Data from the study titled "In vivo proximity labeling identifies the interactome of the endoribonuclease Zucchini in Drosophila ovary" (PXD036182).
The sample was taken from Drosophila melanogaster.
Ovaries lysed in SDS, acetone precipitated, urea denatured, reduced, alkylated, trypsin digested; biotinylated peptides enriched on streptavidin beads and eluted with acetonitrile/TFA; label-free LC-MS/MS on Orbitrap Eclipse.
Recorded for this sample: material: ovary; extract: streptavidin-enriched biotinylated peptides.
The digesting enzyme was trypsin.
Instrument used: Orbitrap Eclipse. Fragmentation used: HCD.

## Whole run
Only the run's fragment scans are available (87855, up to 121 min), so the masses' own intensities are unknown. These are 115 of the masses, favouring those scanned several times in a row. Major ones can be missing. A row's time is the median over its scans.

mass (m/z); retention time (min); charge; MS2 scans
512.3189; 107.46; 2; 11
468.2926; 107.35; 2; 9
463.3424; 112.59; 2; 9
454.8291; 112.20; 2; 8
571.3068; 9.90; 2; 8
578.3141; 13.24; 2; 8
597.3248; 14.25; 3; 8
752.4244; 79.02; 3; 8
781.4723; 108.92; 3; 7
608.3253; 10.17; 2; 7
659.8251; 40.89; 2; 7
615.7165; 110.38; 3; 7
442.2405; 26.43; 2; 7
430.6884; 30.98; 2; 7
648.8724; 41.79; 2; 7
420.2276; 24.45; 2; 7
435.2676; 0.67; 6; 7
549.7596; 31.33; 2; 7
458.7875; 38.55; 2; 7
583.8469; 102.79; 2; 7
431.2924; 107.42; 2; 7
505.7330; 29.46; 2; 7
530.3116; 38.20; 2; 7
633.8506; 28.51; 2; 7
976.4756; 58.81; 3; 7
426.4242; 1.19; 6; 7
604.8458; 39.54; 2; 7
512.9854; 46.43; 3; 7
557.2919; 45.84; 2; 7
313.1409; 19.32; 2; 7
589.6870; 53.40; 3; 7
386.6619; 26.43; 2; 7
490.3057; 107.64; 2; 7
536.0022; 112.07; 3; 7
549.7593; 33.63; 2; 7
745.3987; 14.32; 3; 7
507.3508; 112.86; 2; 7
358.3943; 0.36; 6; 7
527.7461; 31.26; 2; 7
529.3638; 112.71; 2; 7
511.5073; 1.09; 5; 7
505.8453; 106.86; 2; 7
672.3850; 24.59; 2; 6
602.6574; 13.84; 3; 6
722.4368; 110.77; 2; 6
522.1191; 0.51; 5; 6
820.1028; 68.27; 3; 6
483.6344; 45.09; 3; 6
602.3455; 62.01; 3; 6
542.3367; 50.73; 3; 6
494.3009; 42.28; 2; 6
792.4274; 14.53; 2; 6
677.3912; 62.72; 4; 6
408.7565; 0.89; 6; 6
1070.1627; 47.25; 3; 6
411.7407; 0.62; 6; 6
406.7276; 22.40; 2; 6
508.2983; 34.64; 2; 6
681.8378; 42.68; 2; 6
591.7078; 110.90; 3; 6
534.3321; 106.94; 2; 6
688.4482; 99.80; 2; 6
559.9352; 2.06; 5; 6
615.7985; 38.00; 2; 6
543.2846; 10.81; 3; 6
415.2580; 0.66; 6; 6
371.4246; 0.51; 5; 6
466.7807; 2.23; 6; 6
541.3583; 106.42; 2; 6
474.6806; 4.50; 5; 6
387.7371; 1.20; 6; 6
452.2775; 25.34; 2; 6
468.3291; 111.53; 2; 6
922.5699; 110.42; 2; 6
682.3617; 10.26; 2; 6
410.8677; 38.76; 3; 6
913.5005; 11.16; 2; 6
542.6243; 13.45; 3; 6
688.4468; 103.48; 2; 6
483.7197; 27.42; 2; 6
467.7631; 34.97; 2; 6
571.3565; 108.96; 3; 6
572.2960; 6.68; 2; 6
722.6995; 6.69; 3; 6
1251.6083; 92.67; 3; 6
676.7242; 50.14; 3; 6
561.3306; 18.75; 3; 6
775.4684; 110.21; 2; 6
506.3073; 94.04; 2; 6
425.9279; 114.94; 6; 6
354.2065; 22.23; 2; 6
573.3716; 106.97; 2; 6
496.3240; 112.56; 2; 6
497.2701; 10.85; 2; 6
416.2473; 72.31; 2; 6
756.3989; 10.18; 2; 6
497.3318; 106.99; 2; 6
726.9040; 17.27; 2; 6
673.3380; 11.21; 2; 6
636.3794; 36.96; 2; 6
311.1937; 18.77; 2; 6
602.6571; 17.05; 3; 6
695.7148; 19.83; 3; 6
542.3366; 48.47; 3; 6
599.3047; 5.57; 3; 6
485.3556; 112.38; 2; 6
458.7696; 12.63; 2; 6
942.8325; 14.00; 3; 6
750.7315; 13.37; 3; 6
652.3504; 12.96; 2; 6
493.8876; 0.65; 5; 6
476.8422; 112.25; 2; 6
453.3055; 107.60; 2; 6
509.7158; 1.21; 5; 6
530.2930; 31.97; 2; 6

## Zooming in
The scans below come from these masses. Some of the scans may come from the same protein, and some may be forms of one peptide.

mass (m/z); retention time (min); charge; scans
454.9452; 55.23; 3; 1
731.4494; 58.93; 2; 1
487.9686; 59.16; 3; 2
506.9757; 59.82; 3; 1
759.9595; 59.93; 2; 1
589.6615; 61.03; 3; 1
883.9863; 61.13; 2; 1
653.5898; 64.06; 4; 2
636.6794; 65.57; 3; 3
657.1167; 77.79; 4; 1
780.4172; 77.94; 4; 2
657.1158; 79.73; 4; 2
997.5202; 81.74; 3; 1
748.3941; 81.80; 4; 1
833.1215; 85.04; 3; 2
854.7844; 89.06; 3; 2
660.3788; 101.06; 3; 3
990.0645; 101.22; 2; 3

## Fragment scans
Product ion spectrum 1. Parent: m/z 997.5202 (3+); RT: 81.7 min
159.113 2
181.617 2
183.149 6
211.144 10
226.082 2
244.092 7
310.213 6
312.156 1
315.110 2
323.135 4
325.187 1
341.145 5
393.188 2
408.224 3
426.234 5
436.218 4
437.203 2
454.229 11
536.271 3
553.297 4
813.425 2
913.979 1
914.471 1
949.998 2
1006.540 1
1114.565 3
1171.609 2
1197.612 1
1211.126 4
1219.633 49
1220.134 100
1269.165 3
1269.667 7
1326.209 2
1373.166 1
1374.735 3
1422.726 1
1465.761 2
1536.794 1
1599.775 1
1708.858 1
Assignment: ENPLVPLGC[+57.0215]LATTAALTAGLYNFRTGNR
ID confidence: 90%
Explained peaks:
1220.134,y(23)++ M+1
1219.633,y(23)++
454.229,b(4)
211.144,PL internal
1269.667,y(24)++ M+1
244.092,b(2)
183.149,PL-CO internal
310.213,PLV internal
426.234,a(4)
341.145,b(3)
553.297,b(5)
323.135,b(3)-H2O
436.218,b(4)-H2O
1211.126,y(23)-NH3++
1114.565,y(21)++
1269.165,y(24)++
536.271,b(5)-NH3
437.203,b(4)-NH3
226.082,b(2)-H2O
1465.761,y(13)-NH3
1197.612,y(10)
1536.794,y(14)-NH3
913.979,y(17)++
325.187,NPL internal

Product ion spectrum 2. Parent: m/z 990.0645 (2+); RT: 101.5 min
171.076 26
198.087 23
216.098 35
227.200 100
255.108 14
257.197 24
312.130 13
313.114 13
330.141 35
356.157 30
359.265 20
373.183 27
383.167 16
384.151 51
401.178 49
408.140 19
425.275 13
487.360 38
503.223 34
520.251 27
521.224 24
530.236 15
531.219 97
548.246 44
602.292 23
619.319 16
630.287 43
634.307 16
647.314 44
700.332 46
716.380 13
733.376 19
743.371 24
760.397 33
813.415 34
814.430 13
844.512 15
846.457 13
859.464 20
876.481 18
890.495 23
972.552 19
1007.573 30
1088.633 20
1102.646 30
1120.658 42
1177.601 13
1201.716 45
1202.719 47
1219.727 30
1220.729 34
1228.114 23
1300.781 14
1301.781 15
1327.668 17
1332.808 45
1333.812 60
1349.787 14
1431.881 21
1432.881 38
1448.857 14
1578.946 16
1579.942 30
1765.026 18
Assignment: unknown

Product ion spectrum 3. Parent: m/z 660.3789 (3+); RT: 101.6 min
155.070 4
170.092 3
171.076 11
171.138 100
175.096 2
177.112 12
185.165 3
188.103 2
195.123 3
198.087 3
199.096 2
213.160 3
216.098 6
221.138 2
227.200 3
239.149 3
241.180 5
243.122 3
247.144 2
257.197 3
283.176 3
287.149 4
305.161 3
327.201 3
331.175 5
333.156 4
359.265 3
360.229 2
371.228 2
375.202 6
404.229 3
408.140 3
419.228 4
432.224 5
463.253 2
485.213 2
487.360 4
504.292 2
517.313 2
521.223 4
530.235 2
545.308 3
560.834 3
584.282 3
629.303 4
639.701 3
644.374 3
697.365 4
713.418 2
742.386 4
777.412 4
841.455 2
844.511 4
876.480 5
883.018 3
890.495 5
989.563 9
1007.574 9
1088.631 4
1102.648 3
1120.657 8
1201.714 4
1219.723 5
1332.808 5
Assignment: [+57.0215]-GTGGAFVLVLYDEIKKVL
ID confidence: 25%
Explained peaks:
989.563,y(8)-H2O
1007.574,y(8)
1120.657,y(9)
216.098,b(2)
375.202,GAFV internal
1219.723,y(10)
1332.808,y(11)
629.303,b(7)-H2O
844.511,y(7)
487.360,y(4)
1201.714,y(10)-H2O
742.386,b(8)-H2O
521.223,LYDE internal
333.156,GGAF internal
213.160,y(2)-H2O
198.087,b(2)-H2O
1102.648,y(9)-H2O
408.140,YDE internal
359.265,y(3)
560.834,y(9)++
371.228,EIK internal
188.103,a(2)
530.235,b(6)-H2O
841.455,b(9)-H2O
360.229,FVL internal
504.292,y(8)++

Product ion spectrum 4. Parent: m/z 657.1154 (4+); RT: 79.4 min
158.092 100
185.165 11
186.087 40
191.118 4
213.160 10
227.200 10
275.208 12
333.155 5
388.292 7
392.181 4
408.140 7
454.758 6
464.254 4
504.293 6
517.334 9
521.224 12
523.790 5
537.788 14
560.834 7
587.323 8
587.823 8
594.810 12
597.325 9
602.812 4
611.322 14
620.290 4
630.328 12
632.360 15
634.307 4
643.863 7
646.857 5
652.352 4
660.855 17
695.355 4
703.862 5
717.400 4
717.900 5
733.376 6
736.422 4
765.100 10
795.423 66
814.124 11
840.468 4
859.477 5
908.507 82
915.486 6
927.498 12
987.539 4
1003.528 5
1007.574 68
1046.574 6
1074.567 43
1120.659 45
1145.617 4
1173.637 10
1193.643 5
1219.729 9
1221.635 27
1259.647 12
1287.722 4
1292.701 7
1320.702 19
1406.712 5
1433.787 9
Assignment: [+57.0215]-GAFSNILRGTGGAFVLVLYDEIKK
ID confidence: 65%
Explained peaks:
158.092,a(2)
908.507,y(7)
1007.574,y(8)
795.423,y(6)
1120.659,y(9)
1074.567,b(10)
186.087,b(2)
632.360,y(5)
537.788,b(10)++
1259.647,b(13)
521.224,LYDE internal
630.328,b(13)++
275.208,y(2)
594.810,b(12)++
814.124,y(22)+++
185.165,VL-CO internal
213.160,VL internal
765.100,y(21)+++
1219.729,y(10)
517.334,y(4)
560.834,y(9)++
388.292,y(3)
408.140,YDE internal
454.758,y(7)++
504.293,y(8)++
1046.574,a(10)
703.862,b(14)++
333.155,b(3)
859.477,b(17)++
1406.712,b(14)
695.355,b(14)-NH3++
392.181,LYD internal

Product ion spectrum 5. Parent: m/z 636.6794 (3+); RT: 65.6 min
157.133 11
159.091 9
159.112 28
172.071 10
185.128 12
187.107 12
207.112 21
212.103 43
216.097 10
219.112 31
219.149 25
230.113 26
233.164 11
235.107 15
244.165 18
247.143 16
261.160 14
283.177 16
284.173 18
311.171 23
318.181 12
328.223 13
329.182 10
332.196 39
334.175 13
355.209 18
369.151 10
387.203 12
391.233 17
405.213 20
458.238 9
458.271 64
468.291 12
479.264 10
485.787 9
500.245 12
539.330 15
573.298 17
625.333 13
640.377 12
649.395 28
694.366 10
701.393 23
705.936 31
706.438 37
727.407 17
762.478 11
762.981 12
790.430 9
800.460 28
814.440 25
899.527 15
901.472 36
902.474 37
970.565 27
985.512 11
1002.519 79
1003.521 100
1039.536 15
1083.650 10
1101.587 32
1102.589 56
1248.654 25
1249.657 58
Assignment: AASVFAIFVTSSSTALAHK
ID confidence: 99%
Explained peaks:
1002.519,y(10)
212.103,b(3)-H2O
332.196,FAI internal
902.474,y(9) M+1
901.472,y(9)
1101.587,y(11)
230.113,b(3)
1248.654,y(12)
814.440,y(8)
311.171,b(4)-H2O
405.213,ASVF internal
284.173,y(2)
355.209,y(3)
727.407,y(7)
539.330,y(5)
334.175,SVF internal
640.377,y(6)
468.291,y(4)
318.181,VFA internal
479.264,FAIF internal
329.182,b(4)
458.238,b(5)-H2O
790.430,y(15)++

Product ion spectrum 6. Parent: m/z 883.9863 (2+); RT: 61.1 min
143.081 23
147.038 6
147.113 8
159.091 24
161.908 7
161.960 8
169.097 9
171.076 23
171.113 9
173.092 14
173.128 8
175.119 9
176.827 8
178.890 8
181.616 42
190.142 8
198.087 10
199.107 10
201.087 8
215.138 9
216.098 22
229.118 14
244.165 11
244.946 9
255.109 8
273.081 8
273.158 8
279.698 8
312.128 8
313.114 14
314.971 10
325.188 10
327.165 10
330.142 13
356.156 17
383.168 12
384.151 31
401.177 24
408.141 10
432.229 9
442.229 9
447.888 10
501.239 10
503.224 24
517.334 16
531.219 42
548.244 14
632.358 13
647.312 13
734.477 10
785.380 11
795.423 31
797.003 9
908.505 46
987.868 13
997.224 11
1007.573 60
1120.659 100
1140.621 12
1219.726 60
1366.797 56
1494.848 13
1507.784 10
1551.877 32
Assignment: [+57.0215]-GTGGAFVLVLYDEIKK
ID confidence: 50%
Explained peaks:
1120.659,y(9)
1007.573,y(8)
1219.726,y(10)
1366.797,y(11)
908.505,y(7)
1551.877,y(14)
795.423,y(6)
401.177,b(5)
216.098,b(2)
517.334,y(4)
548.244,b(6)
1494.848,y(13)
330.142,b(4)
647.312,b(7)
632.358,y(5)
383.168,b(5)-H2O
408.141,YDE internal
198.087,b(2)-H2O
147.113,y(1)
255.109,b(3)-H2O
312.128,b(4)-H2O

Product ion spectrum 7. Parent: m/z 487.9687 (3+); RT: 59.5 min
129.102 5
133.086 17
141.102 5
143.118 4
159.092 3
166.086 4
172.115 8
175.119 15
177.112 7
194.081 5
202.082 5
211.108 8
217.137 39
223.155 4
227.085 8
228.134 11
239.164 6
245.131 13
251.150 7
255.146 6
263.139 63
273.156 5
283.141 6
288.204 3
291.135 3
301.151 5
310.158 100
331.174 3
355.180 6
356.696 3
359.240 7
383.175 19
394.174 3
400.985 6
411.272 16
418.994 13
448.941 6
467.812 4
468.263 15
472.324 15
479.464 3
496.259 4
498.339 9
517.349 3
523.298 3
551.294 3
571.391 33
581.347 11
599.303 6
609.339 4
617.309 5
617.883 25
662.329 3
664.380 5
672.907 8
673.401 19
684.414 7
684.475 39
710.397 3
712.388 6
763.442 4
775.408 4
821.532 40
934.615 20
Assignment: VQGGSVLHLVLALR
ID confidence: 99%
Explained peaks:
821.532,y(7)
684.475,y(6)
571.391,y(5)
617.883,y(12)++
934.615,y(8)
673.401,y(13)-NH3++
411.272,y(7)++
175.119,y(1)
472.324,y(4)
228.134,b(2)
211.108,b(2)-NH3
672.907,y(13)-H2O++
359.240,y(3)
301.151,GGSV internal
202.082,GGS internal
467.812,y(8)++
517.349,y(9)++
288.204,y(2)

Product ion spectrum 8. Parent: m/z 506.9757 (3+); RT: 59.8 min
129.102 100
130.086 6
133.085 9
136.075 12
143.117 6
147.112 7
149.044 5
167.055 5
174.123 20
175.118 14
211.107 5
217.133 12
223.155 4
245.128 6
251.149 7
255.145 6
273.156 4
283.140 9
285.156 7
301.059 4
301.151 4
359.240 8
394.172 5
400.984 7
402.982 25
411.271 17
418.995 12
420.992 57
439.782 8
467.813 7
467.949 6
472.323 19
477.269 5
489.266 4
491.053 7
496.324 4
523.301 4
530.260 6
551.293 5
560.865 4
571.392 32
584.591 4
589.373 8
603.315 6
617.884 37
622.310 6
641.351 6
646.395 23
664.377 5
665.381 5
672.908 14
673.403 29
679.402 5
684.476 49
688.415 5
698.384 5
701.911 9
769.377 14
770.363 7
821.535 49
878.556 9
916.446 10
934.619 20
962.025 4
Assignment: unknown

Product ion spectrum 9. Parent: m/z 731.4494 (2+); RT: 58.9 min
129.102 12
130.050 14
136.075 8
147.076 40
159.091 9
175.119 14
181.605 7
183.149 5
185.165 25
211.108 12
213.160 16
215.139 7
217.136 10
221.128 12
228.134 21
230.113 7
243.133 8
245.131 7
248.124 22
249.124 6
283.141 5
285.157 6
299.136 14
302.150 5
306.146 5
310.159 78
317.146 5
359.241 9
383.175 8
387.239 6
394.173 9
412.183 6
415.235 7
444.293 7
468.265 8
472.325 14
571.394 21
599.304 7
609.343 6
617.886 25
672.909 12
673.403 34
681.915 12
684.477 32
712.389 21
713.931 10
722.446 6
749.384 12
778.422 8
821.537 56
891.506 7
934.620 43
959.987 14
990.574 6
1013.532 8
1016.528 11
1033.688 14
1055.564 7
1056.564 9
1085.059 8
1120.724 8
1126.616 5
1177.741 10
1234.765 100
Same neutral mass as scan 7, at another charge. Shared peaks include that scan's y(1), y(3), y(4), y(5), y(6), y(7), y(8) and y(12)++.
Assignment: VQGGSVLHLVLALR
ID confidence: 99%
Explained peaks:
1234.765,y(12)
821.537,y(7)
934.620,y(8)
673.403,y(13)-NH3++
684.477,y(6)
185.165,VL-CO internal
617.886,y(12)++
571.394,y(5)
228.134,b(2)
213.160,VL internal
175.119,y(1)
472.325,y(4)
1033.688,y(9)
681.915,y(13)++
211.108,b(2)-NH3
672.909,y(13)-H2O++
1177.741,y(11)
359.241,y(3)
778.422,b(8)
1120.724,y(10)
891.506,b(9)
990.574,b(10)
285.157,b(3)
722.446,p-H2O++
412.183,b(5)-NH3

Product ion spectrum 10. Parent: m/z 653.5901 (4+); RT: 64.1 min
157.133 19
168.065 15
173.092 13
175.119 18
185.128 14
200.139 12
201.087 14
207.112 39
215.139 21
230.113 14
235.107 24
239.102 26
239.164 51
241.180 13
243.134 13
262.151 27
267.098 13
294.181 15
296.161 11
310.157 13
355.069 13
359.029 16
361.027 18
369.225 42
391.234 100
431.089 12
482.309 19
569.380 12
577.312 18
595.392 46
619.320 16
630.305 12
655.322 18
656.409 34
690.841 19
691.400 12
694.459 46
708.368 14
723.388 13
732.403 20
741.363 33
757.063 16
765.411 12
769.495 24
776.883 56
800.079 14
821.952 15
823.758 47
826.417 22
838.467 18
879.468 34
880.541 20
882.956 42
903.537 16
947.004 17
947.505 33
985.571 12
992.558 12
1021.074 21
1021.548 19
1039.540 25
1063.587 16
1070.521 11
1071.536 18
Assignment: AAAETQFKLVATAYEILRDEESR
ID confidence: 99%
Explained peaks:
776.883,y(13)++
823.758,y(21)+++
882.956,y(15)++
947.505,y(16)++ M+1
741.363,y(12)++
262.151,y(2)
826.417,y(14)++
690.841,y(11)++
655.322,y(10)++
175.119,y(1)
947.004,y(16)++
757.063,y(19)+++
800.079,y(20)+++
723.388,y(18)+++
Probably co-isolated: EKEATAC[+57.0215]TFALAYGSAVKQINKWVLLPPR (5+), giving y(3) 369.225, y(4) 482.309, y(5) 595.392, b(6) 630.305, y(6) 694.459, y(7) 880.541

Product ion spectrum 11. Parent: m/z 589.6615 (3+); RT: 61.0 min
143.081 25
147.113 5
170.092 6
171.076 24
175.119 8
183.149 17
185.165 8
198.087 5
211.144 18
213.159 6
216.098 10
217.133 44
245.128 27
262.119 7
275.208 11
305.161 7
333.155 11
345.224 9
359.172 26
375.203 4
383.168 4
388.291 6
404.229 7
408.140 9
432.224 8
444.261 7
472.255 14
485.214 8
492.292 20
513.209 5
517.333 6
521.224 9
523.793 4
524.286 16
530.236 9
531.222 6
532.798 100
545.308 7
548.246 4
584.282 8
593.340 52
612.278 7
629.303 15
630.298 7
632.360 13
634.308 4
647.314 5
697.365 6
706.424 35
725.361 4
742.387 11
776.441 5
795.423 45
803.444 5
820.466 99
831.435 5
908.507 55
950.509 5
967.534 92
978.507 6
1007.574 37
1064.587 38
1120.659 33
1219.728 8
Assignment: [+57.0215]-GTGGAFVLVLYDEIKK
ID confidence: 35%
Explained peaks:
908.507,y(7)
795.423,y(6)
1007.574,y(8)
1120.659,y(9)
629.303,b(7)-H2O
632.360,y(5)
275.208,y(2)
742.387,b(8)-H2O
333.155,GGAF internal
216.098,b(2)
530.236,b(6)-H2O
521.224,LYDE internal
408.140,YDE internal
1219.728,y(10)
517.333,y(4)
388.291,y(3)
647.314,b(7)
776.441,y(14)++
147.113,y(1)
198.087,b(2)-H2O
375.203,GAFV internal
548.246,b(6)
383.168,b(5)-H2O

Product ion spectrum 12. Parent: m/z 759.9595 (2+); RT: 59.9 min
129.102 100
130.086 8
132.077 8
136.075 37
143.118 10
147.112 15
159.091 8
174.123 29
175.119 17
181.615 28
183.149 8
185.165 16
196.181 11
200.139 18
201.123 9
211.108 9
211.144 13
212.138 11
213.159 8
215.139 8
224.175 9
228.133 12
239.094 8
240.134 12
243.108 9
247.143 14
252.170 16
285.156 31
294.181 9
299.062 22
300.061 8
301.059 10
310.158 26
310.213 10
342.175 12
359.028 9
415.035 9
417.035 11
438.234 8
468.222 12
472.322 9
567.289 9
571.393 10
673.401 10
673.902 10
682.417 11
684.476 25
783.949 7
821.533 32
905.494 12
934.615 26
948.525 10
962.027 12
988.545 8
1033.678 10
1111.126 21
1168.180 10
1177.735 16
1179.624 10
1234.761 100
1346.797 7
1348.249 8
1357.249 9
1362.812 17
Relative to scan 7, the neutral mass is about 57.02 Da heavier. Recurring here: scan 7's y(1), y(4), y(5), y(6), y(7) and y(8). Shifted by that mass: scan 7's b(2) to 285.156.
Assignment: [+57.0215]-VQGGSVLHLVLALR
ID confidence: 70%
Explained peaks:
1234.761,y(12)
129.102,a(1)
821.533,y(7)
285.156,b(2)
934.615,y(8)
684.476,y(6)
1362.812,y(13)
175.119,y(1)
185.165,VL-CO internal
1177.735,y(11)
342.175,b(3)
468.222,b(5)-H2O
673.902,y(13)-NH3++ M+1
1033.678,y(9)
571.393,y(5)
673.401,y(13)-NH3++
948.525,b(9)
567.289,b(6)-H2O
243.108,QGG internal
472.322,y(4)
213.159,VL internal

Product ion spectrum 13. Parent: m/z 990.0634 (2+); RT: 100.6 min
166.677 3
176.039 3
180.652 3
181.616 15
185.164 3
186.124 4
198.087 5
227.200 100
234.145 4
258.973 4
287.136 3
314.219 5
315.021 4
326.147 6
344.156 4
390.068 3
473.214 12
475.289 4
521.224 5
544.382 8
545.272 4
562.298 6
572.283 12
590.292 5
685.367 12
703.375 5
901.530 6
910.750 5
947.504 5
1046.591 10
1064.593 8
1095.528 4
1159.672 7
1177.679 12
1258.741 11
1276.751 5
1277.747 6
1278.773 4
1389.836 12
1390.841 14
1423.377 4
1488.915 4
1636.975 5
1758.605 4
Assignment: GTGGAFVLVLYDEIK[+57.0215]KVL
ID confidence: 20%
Alternatives: GTGGAFVLVLYDEIKK[+57.0215]VL (prob. 20%)
Explained peaks for the leading candidate:
1390.841,y(11) M+1
685.367,b(8)-H2O
572.283,b(7)-H2O
473.214,b(6)-H2O
1177.679,y(9)
1389.836,y(11)
1258.741,y(10)-H2O
1046.591,y(8)-H2O
1064.593,y(8)
544.382,y(4)
1159.672,y(9)-H2O
562.298,a(7)
1277.747,y(10) M+1
326.147,b(5)-H2O
901.530,y(7)
521.224,LYDE internal
590.292,b(7)
703.375,b(8)
198.087,b(3)-H2O
1276.751,y(10)
344.156,b(5)
1488.915,y(12)
287.136,TGGA internal

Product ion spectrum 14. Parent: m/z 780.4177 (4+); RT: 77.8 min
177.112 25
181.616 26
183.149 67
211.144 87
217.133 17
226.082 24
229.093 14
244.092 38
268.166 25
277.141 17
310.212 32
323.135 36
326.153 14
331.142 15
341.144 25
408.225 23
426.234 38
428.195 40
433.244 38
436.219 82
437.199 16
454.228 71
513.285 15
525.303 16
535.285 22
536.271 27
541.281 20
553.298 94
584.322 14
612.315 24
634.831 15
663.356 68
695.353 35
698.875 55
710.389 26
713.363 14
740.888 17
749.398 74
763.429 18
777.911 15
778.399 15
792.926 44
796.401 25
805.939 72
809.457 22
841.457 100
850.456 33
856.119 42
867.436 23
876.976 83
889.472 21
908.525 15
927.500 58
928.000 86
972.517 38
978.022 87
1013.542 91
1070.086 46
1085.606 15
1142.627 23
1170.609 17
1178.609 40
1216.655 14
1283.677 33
Against scan 1, this peptide measures about 128.10 Da heavier. Shared peaks include scan 1's b(2), b(3), b(4) and b(5). Shifted by that mass, divided by the ion's charge: that scan's y(17)++ to 978.022 (y(18)++ here), y(21)++ to 1178.609 (y(22)++ here), y(23)++ to 1283.677 (y(24)++ here).
Assignment: ENPLVPLGC[+57.0215]LATTAALTAGLYNFRTGNRK
ID confidence: 99%
Explained peaks:
841.457,y(15)++
553.298,b(5)
1013.542,y(19)++
211.144,PL internal
978.022,y(18)++
928.000,y(17)++ M+1
876.976,y(16)++
436.219,b(4)-H2O
749.398,y(13)++
805.939,y(14)++
454.228,b(4)
663.356,y(11)++
183.149,PL-CO internal
927.500,y(17)++
698.875,y(12)++
1070.086,y(20)++
856.119,y(24)+++
1178.609,y(22)++
428.195,PLGC[+57.0215] internal
426.234,a(4)
244.092,b(2)
323.135,b(3)-H2O
1283.677,y(24)++
310.212,PLV internal
536.271,b(5)-NH3
268.166,PLG internal
341.144,b(3)
612.315,PLGC[+57.0215]LA internal
226.082,b(2)-H2O
535.285,b(5)-H2O
541.281,PLGC[+57.0215]L internal
763.429,b(7)
740.888,y(13)-NH3++
437.199,b(4)-NH3
525.303,a(5)
331.142,LGC[+57.0215] internal
Probably co-isolated: NNSLLNTPPTFGIYVM[+15.9949]GLVFK (3+), giving b(2) 229.093, y(6) 710.389, y(7) 809.457, y(8) 972.517, y(9) 1085.606, y(10) 1142.627

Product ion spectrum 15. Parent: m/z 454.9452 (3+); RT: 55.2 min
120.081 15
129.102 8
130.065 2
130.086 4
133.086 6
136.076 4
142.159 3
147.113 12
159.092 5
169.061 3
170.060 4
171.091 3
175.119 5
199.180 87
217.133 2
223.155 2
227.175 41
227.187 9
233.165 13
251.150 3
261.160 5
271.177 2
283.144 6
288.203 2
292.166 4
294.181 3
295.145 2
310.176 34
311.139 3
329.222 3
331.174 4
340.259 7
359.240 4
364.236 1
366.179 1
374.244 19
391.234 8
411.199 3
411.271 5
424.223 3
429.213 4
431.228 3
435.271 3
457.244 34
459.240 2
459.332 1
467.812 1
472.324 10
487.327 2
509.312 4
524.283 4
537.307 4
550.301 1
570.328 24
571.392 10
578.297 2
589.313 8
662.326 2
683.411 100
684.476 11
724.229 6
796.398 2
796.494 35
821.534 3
Relative to scan 9, this peptide measures about 99.07 Da lighter. Shared peaks include that scan's y(1), y(3), y(4), y(5), y(6) and y(7).
Assignment: QGGSVLHLVLALR
ID confidence: 90%
Explained peaks:
374.244,y(10)+++
684.476,y(6)
571.392,y(5)
472.324,y(4)
411.271,y(7)++
175.119,y(1)
524.283,b(6)-H2O
359.240,y(3)
331.174,b(7)-H2O++
429.213,b(5)
821.534,y(7)
169.061,b(2)-NH3
411.199,b(5)-H2O
662.326,b(7)-NH3
288.203,y(2)
271.177,y(2)-NH3
467.812,y(8)++

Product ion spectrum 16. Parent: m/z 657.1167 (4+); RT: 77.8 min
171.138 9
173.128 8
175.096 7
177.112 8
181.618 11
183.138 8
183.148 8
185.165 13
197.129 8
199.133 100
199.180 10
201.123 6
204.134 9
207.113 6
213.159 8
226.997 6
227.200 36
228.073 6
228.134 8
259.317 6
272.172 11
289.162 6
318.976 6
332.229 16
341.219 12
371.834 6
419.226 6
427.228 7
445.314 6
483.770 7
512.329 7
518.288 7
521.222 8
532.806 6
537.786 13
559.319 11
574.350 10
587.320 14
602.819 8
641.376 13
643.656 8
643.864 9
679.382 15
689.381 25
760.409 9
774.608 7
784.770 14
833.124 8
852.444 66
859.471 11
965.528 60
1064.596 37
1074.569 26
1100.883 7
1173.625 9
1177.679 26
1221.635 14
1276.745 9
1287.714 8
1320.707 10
Assignment: GAFSNILRGTGGAFVLVLYDEIKK[+57.0215]
ID confidence: 55%
Alternatives: GAFSNILRGTGGAFVLVLYDEIK[+57.0215]K (prob. 20%)
Explained peaks for the leading candidate:
852.444,y(6)
965.528,y(7)
1064.596,y(8)
1074.569,b(11)
1177.679,y(9)
689.381,y(5)
332.229,y(2)
679.382,y(18)+++
537.786,b(11)++
185.165,VL-CO internal
341.219,NIL internal
859.471,b(8)
574.350,y(4)
204.134,y(1)
1276.745,y(10)
521.222,LYDE internal
833.124,y(22)+++
228.134,NI internal
213.159,VL internal
532.806,y(8)++
445.314,y(3)

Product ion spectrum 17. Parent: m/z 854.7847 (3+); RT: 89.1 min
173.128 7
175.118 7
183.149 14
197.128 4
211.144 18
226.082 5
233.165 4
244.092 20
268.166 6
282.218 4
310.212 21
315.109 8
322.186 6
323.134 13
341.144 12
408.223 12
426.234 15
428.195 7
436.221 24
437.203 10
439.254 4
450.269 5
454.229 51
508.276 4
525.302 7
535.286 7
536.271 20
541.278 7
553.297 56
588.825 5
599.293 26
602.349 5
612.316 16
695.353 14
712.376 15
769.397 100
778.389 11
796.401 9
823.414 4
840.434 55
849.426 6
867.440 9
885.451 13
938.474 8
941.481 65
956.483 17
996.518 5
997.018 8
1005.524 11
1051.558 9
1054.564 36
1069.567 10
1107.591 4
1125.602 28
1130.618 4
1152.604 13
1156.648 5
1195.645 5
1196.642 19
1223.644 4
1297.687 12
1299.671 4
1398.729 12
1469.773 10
Compared with scan 1, the neutral mass is about 428.21 Da lighter. The peaks in common include scan 1's b(2), b(3), b(4) and b(5). Moved by the same mass, divided by the ion's charge: scan 1's y(10) to 769.397 (y(6) here), y(23)++ to 1005.524 (y(19)++ here).
Assignment: ENPLVPLGC[+57.0215]LATTAALTAGLYNFR
ID confidence: 99%
Explained peaks:
769.397,y(6)
941.481,y(8)
553.297,b(5)
840.434,y(7)
454.229,b(4)
1054.564,y(9)
1125.602,y(10)
599.293,y(4)
436.221,b(4)-H2O
310.212,PLV internal
536.271,b(5)-NH3
244.092,b(2)
1196.642,y(11)
211.144,PL internal
612.316,PLGC[+57.0215]LA internal
712.376,y(5)
426.234,a(4)
695.353,y(5)-NH3
183.149,PL-CO internal
323.134,b(3)-H2O
341.144,b(3)
1398.729,y(13)
1297.687,y(12)
1005.524,y(19)++
1469.773,y(14)
437.203,b(4)-NH3
997.018,y(19)-NH3++
428.195,PLGC[+57.0215] internal
175.118,y(1)
535.286,b(5)-H2O
541.278,PLGC[+57.0215]L internal
525.302,a(5)
268.166,PLG internal
322.186,y(2)
226.082,b(2)-H2O
996.518,y(19)-H2O++
197.128,VP internal
823.414,y(7)-NH3
1107.591,y(10)-H2O

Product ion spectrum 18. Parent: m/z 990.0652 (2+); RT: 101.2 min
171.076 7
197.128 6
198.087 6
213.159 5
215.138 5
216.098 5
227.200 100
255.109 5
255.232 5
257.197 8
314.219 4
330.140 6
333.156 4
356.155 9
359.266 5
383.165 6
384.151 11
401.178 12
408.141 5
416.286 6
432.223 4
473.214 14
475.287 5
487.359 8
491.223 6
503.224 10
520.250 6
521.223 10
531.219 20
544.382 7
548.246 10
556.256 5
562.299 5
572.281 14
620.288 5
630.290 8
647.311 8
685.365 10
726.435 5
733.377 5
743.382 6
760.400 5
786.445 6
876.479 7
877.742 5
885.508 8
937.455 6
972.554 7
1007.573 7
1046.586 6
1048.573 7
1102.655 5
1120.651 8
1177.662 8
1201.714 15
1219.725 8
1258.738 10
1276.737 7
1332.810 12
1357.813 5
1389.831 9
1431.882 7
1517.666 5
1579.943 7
Assignment: [+57.0215]-GTGGAFVLVLYDEIKKVL
ID confidence: 60%
Explained peaks:
1201.714,y(10)-H2O
401.178,b(5)
1332.810,y(11)
548.246,b(6)
521.223,LYDE internal
487.359,y(4)
1219.725,y(10)
1120.651,y(9)
647.311,b(7)
1007.573,y(8)
1431.882,y(12)
972.554,b(10)
383.165,b(5)-H2O
330.140,b(4)
198.087,b(2)-H2O
520.250,a(6)
408.141,YDE internal
359.266,y(3)
216.098,b(2)
760.400,b(8)
255.109,b(3)-H2O
1102.655,y(9)-H2O
213.159,y(2)-H2O
333.156,GGAF internal

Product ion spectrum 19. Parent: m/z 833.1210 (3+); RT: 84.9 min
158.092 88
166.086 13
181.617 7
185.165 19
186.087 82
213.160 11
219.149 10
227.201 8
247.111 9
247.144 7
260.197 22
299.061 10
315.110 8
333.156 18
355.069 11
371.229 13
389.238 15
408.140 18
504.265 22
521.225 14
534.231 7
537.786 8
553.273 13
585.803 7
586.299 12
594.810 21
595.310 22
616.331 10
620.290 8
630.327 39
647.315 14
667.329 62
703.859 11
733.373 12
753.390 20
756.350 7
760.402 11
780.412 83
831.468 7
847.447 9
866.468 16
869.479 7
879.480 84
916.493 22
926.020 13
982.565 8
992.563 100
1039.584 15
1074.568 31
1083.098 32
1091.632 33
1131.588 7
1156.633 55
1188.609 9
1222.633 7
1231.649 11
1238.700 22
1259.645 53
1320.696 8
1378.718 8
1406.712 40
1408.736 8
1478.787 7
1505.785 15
Assignment: [+57.0215]-GAFSNILRGTGGAFVLVLYDEIK
ID confidence: 55%
Explained peaks:
992.563,y(8)
158.092,a(2)
879.480,y(7)
780.412,y(6)
186.087,b(2)
667.329,y(5)
1156.633,y(21)++
1259.645,b(13)
1406.712,b(14)
630.327,b(13)++
1091.632,y(9)
1083.098,y(20)++
1074.568,b(10)
504.265,y(4)
260.197,y(2)
1238.700,y(10)
595.310,b(12)++ M+1
916.493,b(8)
594.810,b(12)++
753.390,b(15)++
185.165,VL-CO internal
333.156,b(3)
408.140,YDE internal
1039.584,y(19)++
389.238,y(3)
1505.785,b(15)
521.225,LYDE internal
647.315,b(6)
926.020,y(17)++
371.229,y(3)-H2O
586.299,b(12)-NH3++
213.160,VL internal
1231.649,a(13)
703.859,b(14)++
760.402,b(7)
219.149,FV-CO internal
1188.609,b(12)
537.786,b(10)++
982.565,y(18)++
1378.718,a(14)
247.144,FV internal
869.479,y(16)++
585.803,b(12)-H2O++
1131.588,b(11)
534.231,b(5)

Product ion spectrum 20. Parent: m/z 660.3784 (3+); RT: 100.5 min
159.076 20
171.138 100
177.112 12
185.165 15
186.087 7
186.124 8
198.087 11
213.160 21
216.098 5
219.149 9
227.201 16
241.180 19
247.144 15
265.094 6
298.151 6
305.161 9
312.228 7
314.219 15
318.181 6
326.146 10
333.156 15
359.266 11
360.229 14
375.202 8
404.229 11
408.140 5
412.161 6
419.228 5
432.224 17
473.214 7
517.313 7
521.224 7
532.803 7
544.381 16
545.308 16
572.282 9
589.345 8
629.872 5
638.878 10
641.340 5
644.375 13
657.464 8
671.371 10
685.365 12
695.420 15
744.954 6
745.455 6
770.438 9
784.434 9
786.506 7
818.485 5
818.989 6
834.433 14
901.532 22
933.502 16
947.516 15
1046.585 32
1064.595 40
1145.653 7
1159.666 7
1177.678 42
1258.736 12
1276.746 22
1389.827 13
Assignment: GTGGAFVLVLYDEIK[+57.0215]KVL
ID confidence: 85%
Alternatives: GTGGAFVLVLYDEIKK[+57.0215]VL (prob. 5%)
Explained peaks for the leading candidate:
1177.678,y(9)
1064.595,y(8)
1046.585,y(8)-H2O
901.532,y(7)
1276.746,y(10)
213.160,y(2)-H2O
159.076,b(2)
544.381,y(4)
333.156,GGAF internal
247.144,FV internal
314.219,K[+57.0215]K internal
695.420,y(11)++
360.229,FVL internal
1389.827,y(11)
685.365,b(8)-H2O
1258.736,y(10)-H2O
198.087,b(3)-H2O
359.266,y(3)
326.146,b(5)-H2O
638.878,y(10)++
219.149,FV-CO internal
572.282,b(7)-H2O
784.434,b(9)-H2O
375.202,GAFV internal
657.464,y(5)
589.345,y(9)++
786.506,y(6)
532.803,y(8)++
521.224,LYDE internal
186.087,GGA internal
1159.666,y(9)-H2O
473.214,b(6)-H2O
312.228,VLV internal
818.989,y(13)++ M+1
745.455,y(12)++ M+1
744.954,y(12)++
318.181,AFV internal
408.140,YDE internal
629.872,y(10)-H2O++
216.098,b(3)
818.485,y(13)++

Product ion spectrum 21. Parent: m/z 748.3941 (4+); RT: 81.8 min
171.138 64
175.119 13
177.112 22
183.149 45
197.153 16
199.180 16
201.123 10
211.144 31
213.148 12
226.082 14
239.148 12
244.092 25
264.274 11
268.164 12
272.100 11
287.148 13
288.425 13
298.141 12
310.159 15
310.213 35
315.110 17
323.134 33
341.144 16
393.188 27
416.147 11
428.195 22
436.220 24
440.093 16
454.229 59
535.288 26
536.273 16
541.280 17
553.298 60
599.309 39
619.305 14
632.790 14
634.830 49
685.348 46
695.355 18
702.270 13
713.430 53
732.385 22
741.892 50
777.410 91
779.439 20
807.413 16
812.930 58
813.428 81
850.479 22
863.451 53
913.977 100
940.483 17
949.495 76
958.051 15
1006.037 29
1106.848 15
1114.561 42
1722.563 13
The same neutral mass as scan 1, at another charge and at about the same time. The peaks in common include scan 1's b(2), b(3), b(4), b(5), y(17)++ and y(21)++.
Assignment: ENPLVPLGC[+57.0215]LATTAALTAGLYNFRTGNR
ID confidence: 99%
Explained peaks:
913.977,y(17)++
777.410,y(14)++
813.428,y(23)+++
949.495,y(18)++
553.298,b(5)
454.229,b(4)
812.930,y(15)++
863.451,y(16)++
741.892,y(13)++
634.830,y(11)++
685.348,y(12)++
183.149,PL-CO internal
1114.561,y(21)++
599.309,y(10)++
310.213,PLV internal
323.134,b(3)-H2O
211.144,PL internal
1006.037,y(19)++
535.288,b(5)-H2O
244.092,b(2)
436.220,b(4)-H2O
428.195,PLGC[+57.0215] internal
732.385,y(6)-H2O
541.280,PLGC[+57.0215]L internal
940.483,y(18)-H2O++
536.273,b(5)-NH3
341.144,b(3)
226.082,b(2)-H2O
175.119,y(1)
268.164,PLG internal

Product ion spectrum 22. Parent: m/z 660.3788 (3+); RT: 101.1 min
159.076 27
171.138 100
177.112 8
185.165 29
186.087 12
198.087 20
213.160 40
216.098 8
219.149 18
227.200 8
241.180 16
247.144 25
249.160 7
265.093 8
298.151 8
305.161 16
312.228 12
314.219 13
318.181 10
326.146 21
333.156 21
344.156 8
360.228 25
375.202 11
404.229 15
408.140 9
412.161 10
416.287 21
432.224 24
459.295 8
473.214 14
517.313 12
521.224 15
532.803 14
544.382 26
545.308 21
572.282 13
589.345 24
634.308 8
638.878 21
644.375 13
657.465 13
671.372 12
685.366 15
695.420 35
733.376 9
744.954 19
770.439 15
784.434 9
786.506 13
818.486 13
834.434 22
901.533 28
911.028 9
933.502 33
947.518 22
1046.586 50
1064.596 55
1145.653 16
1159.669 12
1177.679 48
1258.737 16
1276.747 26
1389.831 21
Same precursor as scan 20. A modification may sit on another residue here, which would move the fragments between the two sites. Recurring here: that scan's y(9), y(9)++, y(10), y(10)++, y(11), y(11)++, y(12)++ and y(13)++.
Assignment: GTGGAFVLVLYDEIKK[+57.0215]VL
ID confidence: 70%
Explained peaks:
1064.596,y(8)
1046.586,y(8)-H2O
1177.679,y(9)
213.160,y(2)-H2O
695.420,y(11)++
901.533,y(7)
159.076,b(2)
1276.747,y(10)
544.382,y(4)
360.228,FVL internal
247.144,FV internal
589.345,y(9)++
1389.831,y(11)
326.146,b(5)-H2O
416.287,y(3)
333.156,GGAF internal
638.878,y(10)++
198.087,b(3)-H2O
744.954,y(12)++
219.149,FV-CO internal
1258.737,y(10)-H2O
521.224,LYDE internal
685.366,b(8)-H2O
532.803,y(8)++
473.214,b(6)-H2O
572.282,b(7)-H2O
818.486,y(13)++
786.506,y(6)
314.219,KK[+57.0215] internal
657.465,y(5)
1159.669,y(9)-H2O
186.087,GGA internal
312.228,VLV internal
375.202,GAFV internal
318.181,AFV internal
911.028,y(16)++
408.140,YDE internal
784.434,b(9)-H2O
459.295,FVLV internal
216.098,b(3)
344.156,b(5)

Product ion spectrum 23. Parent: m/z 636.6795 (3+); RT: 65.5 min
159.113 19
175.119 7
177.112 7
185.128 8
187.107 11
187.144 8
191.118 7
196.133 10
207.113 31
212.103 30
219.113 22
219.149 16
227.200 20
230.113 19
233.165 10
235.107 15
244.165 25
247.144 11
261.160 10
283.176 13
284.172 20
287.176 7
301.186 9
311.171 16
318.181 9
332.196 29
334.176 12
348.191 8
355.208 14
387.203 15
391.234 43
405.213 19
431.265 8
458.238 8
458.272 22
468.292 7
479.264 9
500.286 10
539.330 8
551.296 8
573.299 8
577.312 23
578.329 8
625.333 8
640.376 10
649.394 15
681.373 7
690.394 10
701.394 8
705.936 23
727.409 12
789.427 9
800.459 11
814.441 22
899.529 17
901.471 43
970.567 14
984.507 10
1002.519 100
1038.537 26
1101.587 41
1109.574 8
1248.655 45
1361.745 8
Same precursor as scan 5 and at about the same time. Recurring here: that scan's y(5), y(6), y(7), y(8), y(9), y(10), y(11) and y(12).
Assignment: AASVFAIFVTSSSTALAHK
ID confidence: 99%
Explained peaks:
1002.519,y(10)
1248.655,y(12)
901.471,y(9)
1101.587,y(11)
212.103,b(3)-H2O
332.196,FAI internal
219.113,FA internal
814.441,y(8)
284.172,y(2)
159.113,SV-CO internal
230.113,b(3)
405.213,ASVF internal
219.149,VF-CO internal
311.171,b(4)-H2O
355.208,y(3)
334.176,SVF internal
727.409,y(7)
187.107,SV internal
247.144,VF internal
233.165,IF-CO internal
984.507,y(10)-H2O
640.376,y(6)
261.160,IF internal
789.427,b(8)-H2O
318.181,VFA internal
479.264,FAIF internal
539.330,y(5)
348.191,FVT internal
185.128,AI internal
431.265,VFAI internal
458.238,b(5)-H2O
1361.745,y(13)
551.296,y(11)++
681.373,y(13)++
191.118,FA-CO internal
468.292,y(4)
Probably co-isolated: YASNFLWPFK (2+), giving b(2) 235.107, y(3) 391.234, y(4) 577.312, y(5) 690.394, y(8) 1038.537, y(9) 1109.574

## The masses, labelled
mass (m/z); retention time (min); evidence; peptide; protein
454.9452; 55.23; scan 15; QGGSVLHLVLALR; Nedd8
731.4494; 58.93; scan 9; VQGGSVLHLVLALR; Nedd8
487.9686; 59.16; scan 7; VQGGSVLHLVLALR; Nedd8
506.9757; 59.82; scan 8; unassigned; -
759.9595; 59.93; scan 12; [+57.0215]-VQGGSVLHLVLALR (uncertain); Nedd8, if the peptide is right
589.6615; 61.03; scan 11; [+57.0215]-GTGGAFVLVLYDEIKK (only a guess); sesB, if the peptide is right
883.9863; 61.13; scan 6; [+57.0215]-GTGGAFVLVLYDEIKK (uncertain); sesB, if the peptide is right
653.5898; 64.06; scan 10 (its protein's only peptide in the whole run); AAAETQFKLVATAYEILRDEESR; CG7872 (rests on one peptide)
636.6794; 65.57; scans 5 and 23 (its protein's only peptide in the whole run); AASVFAIFVTSSSTALAHK; Chrac-14 (rests on one peptide)
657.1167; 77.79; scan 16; GAFSNILRGTGGAFVLVLYDEIKK[+57.0215] (uncertain); sesB, if the peptide is right
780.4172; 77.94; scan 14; ENPLVPLGC[+57.0215]LATTAALTAGLYNFRTGNRK; RE16337p (Q9VXH4)
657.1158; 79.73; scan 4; [+57.0215]-GAFSNILRGTGGAFVLVLYDEIKK (uncertain); sesB, if the peptide is right
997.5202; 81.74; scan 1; ENPLVPLGC[+57.0215]LATTAALTAGLYNFRTGNR; RE16337p (Q9VXH4)
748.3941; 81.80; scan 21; ENPLVPLGC[+57.0215]LATTAALTAGLYNFRTGNR; RE16337p (Q9VXH4)
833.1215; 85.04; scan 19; [+57.0215]-GAFSNILRGTGGAFVLVLYDEIK (uncertain); sesB, if the peptide is right
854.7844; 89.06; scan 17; ENPLVPLGC[+57.0215]LATTAALTAGLYNFR; RE16337p (Q9VXH4)
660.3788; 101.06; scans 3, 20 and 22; GTGGAFVLVLYDEIK[+57.0215]KVL (site uncertain); sesB
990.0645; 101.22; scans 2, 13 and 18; [+57.0215]-GTGGAFVLVLYDEIKKVL (uncertain); sesB, if the peptide is right

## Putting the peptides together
- Scans 1, 14, 17 and 21: 3 peptides of RE16337p (Dmel\CG9921, Q9VXH4). These scans cover residues 42-70 of its 102 residues.
- Scans 7, 9 and 15: 2 peptides of Ubiquitin-like protein NEDD8 (Nedd8, Q9VJ33). These scans cover residues 61-74 of its 84 residues. Scan 12 may belong here too.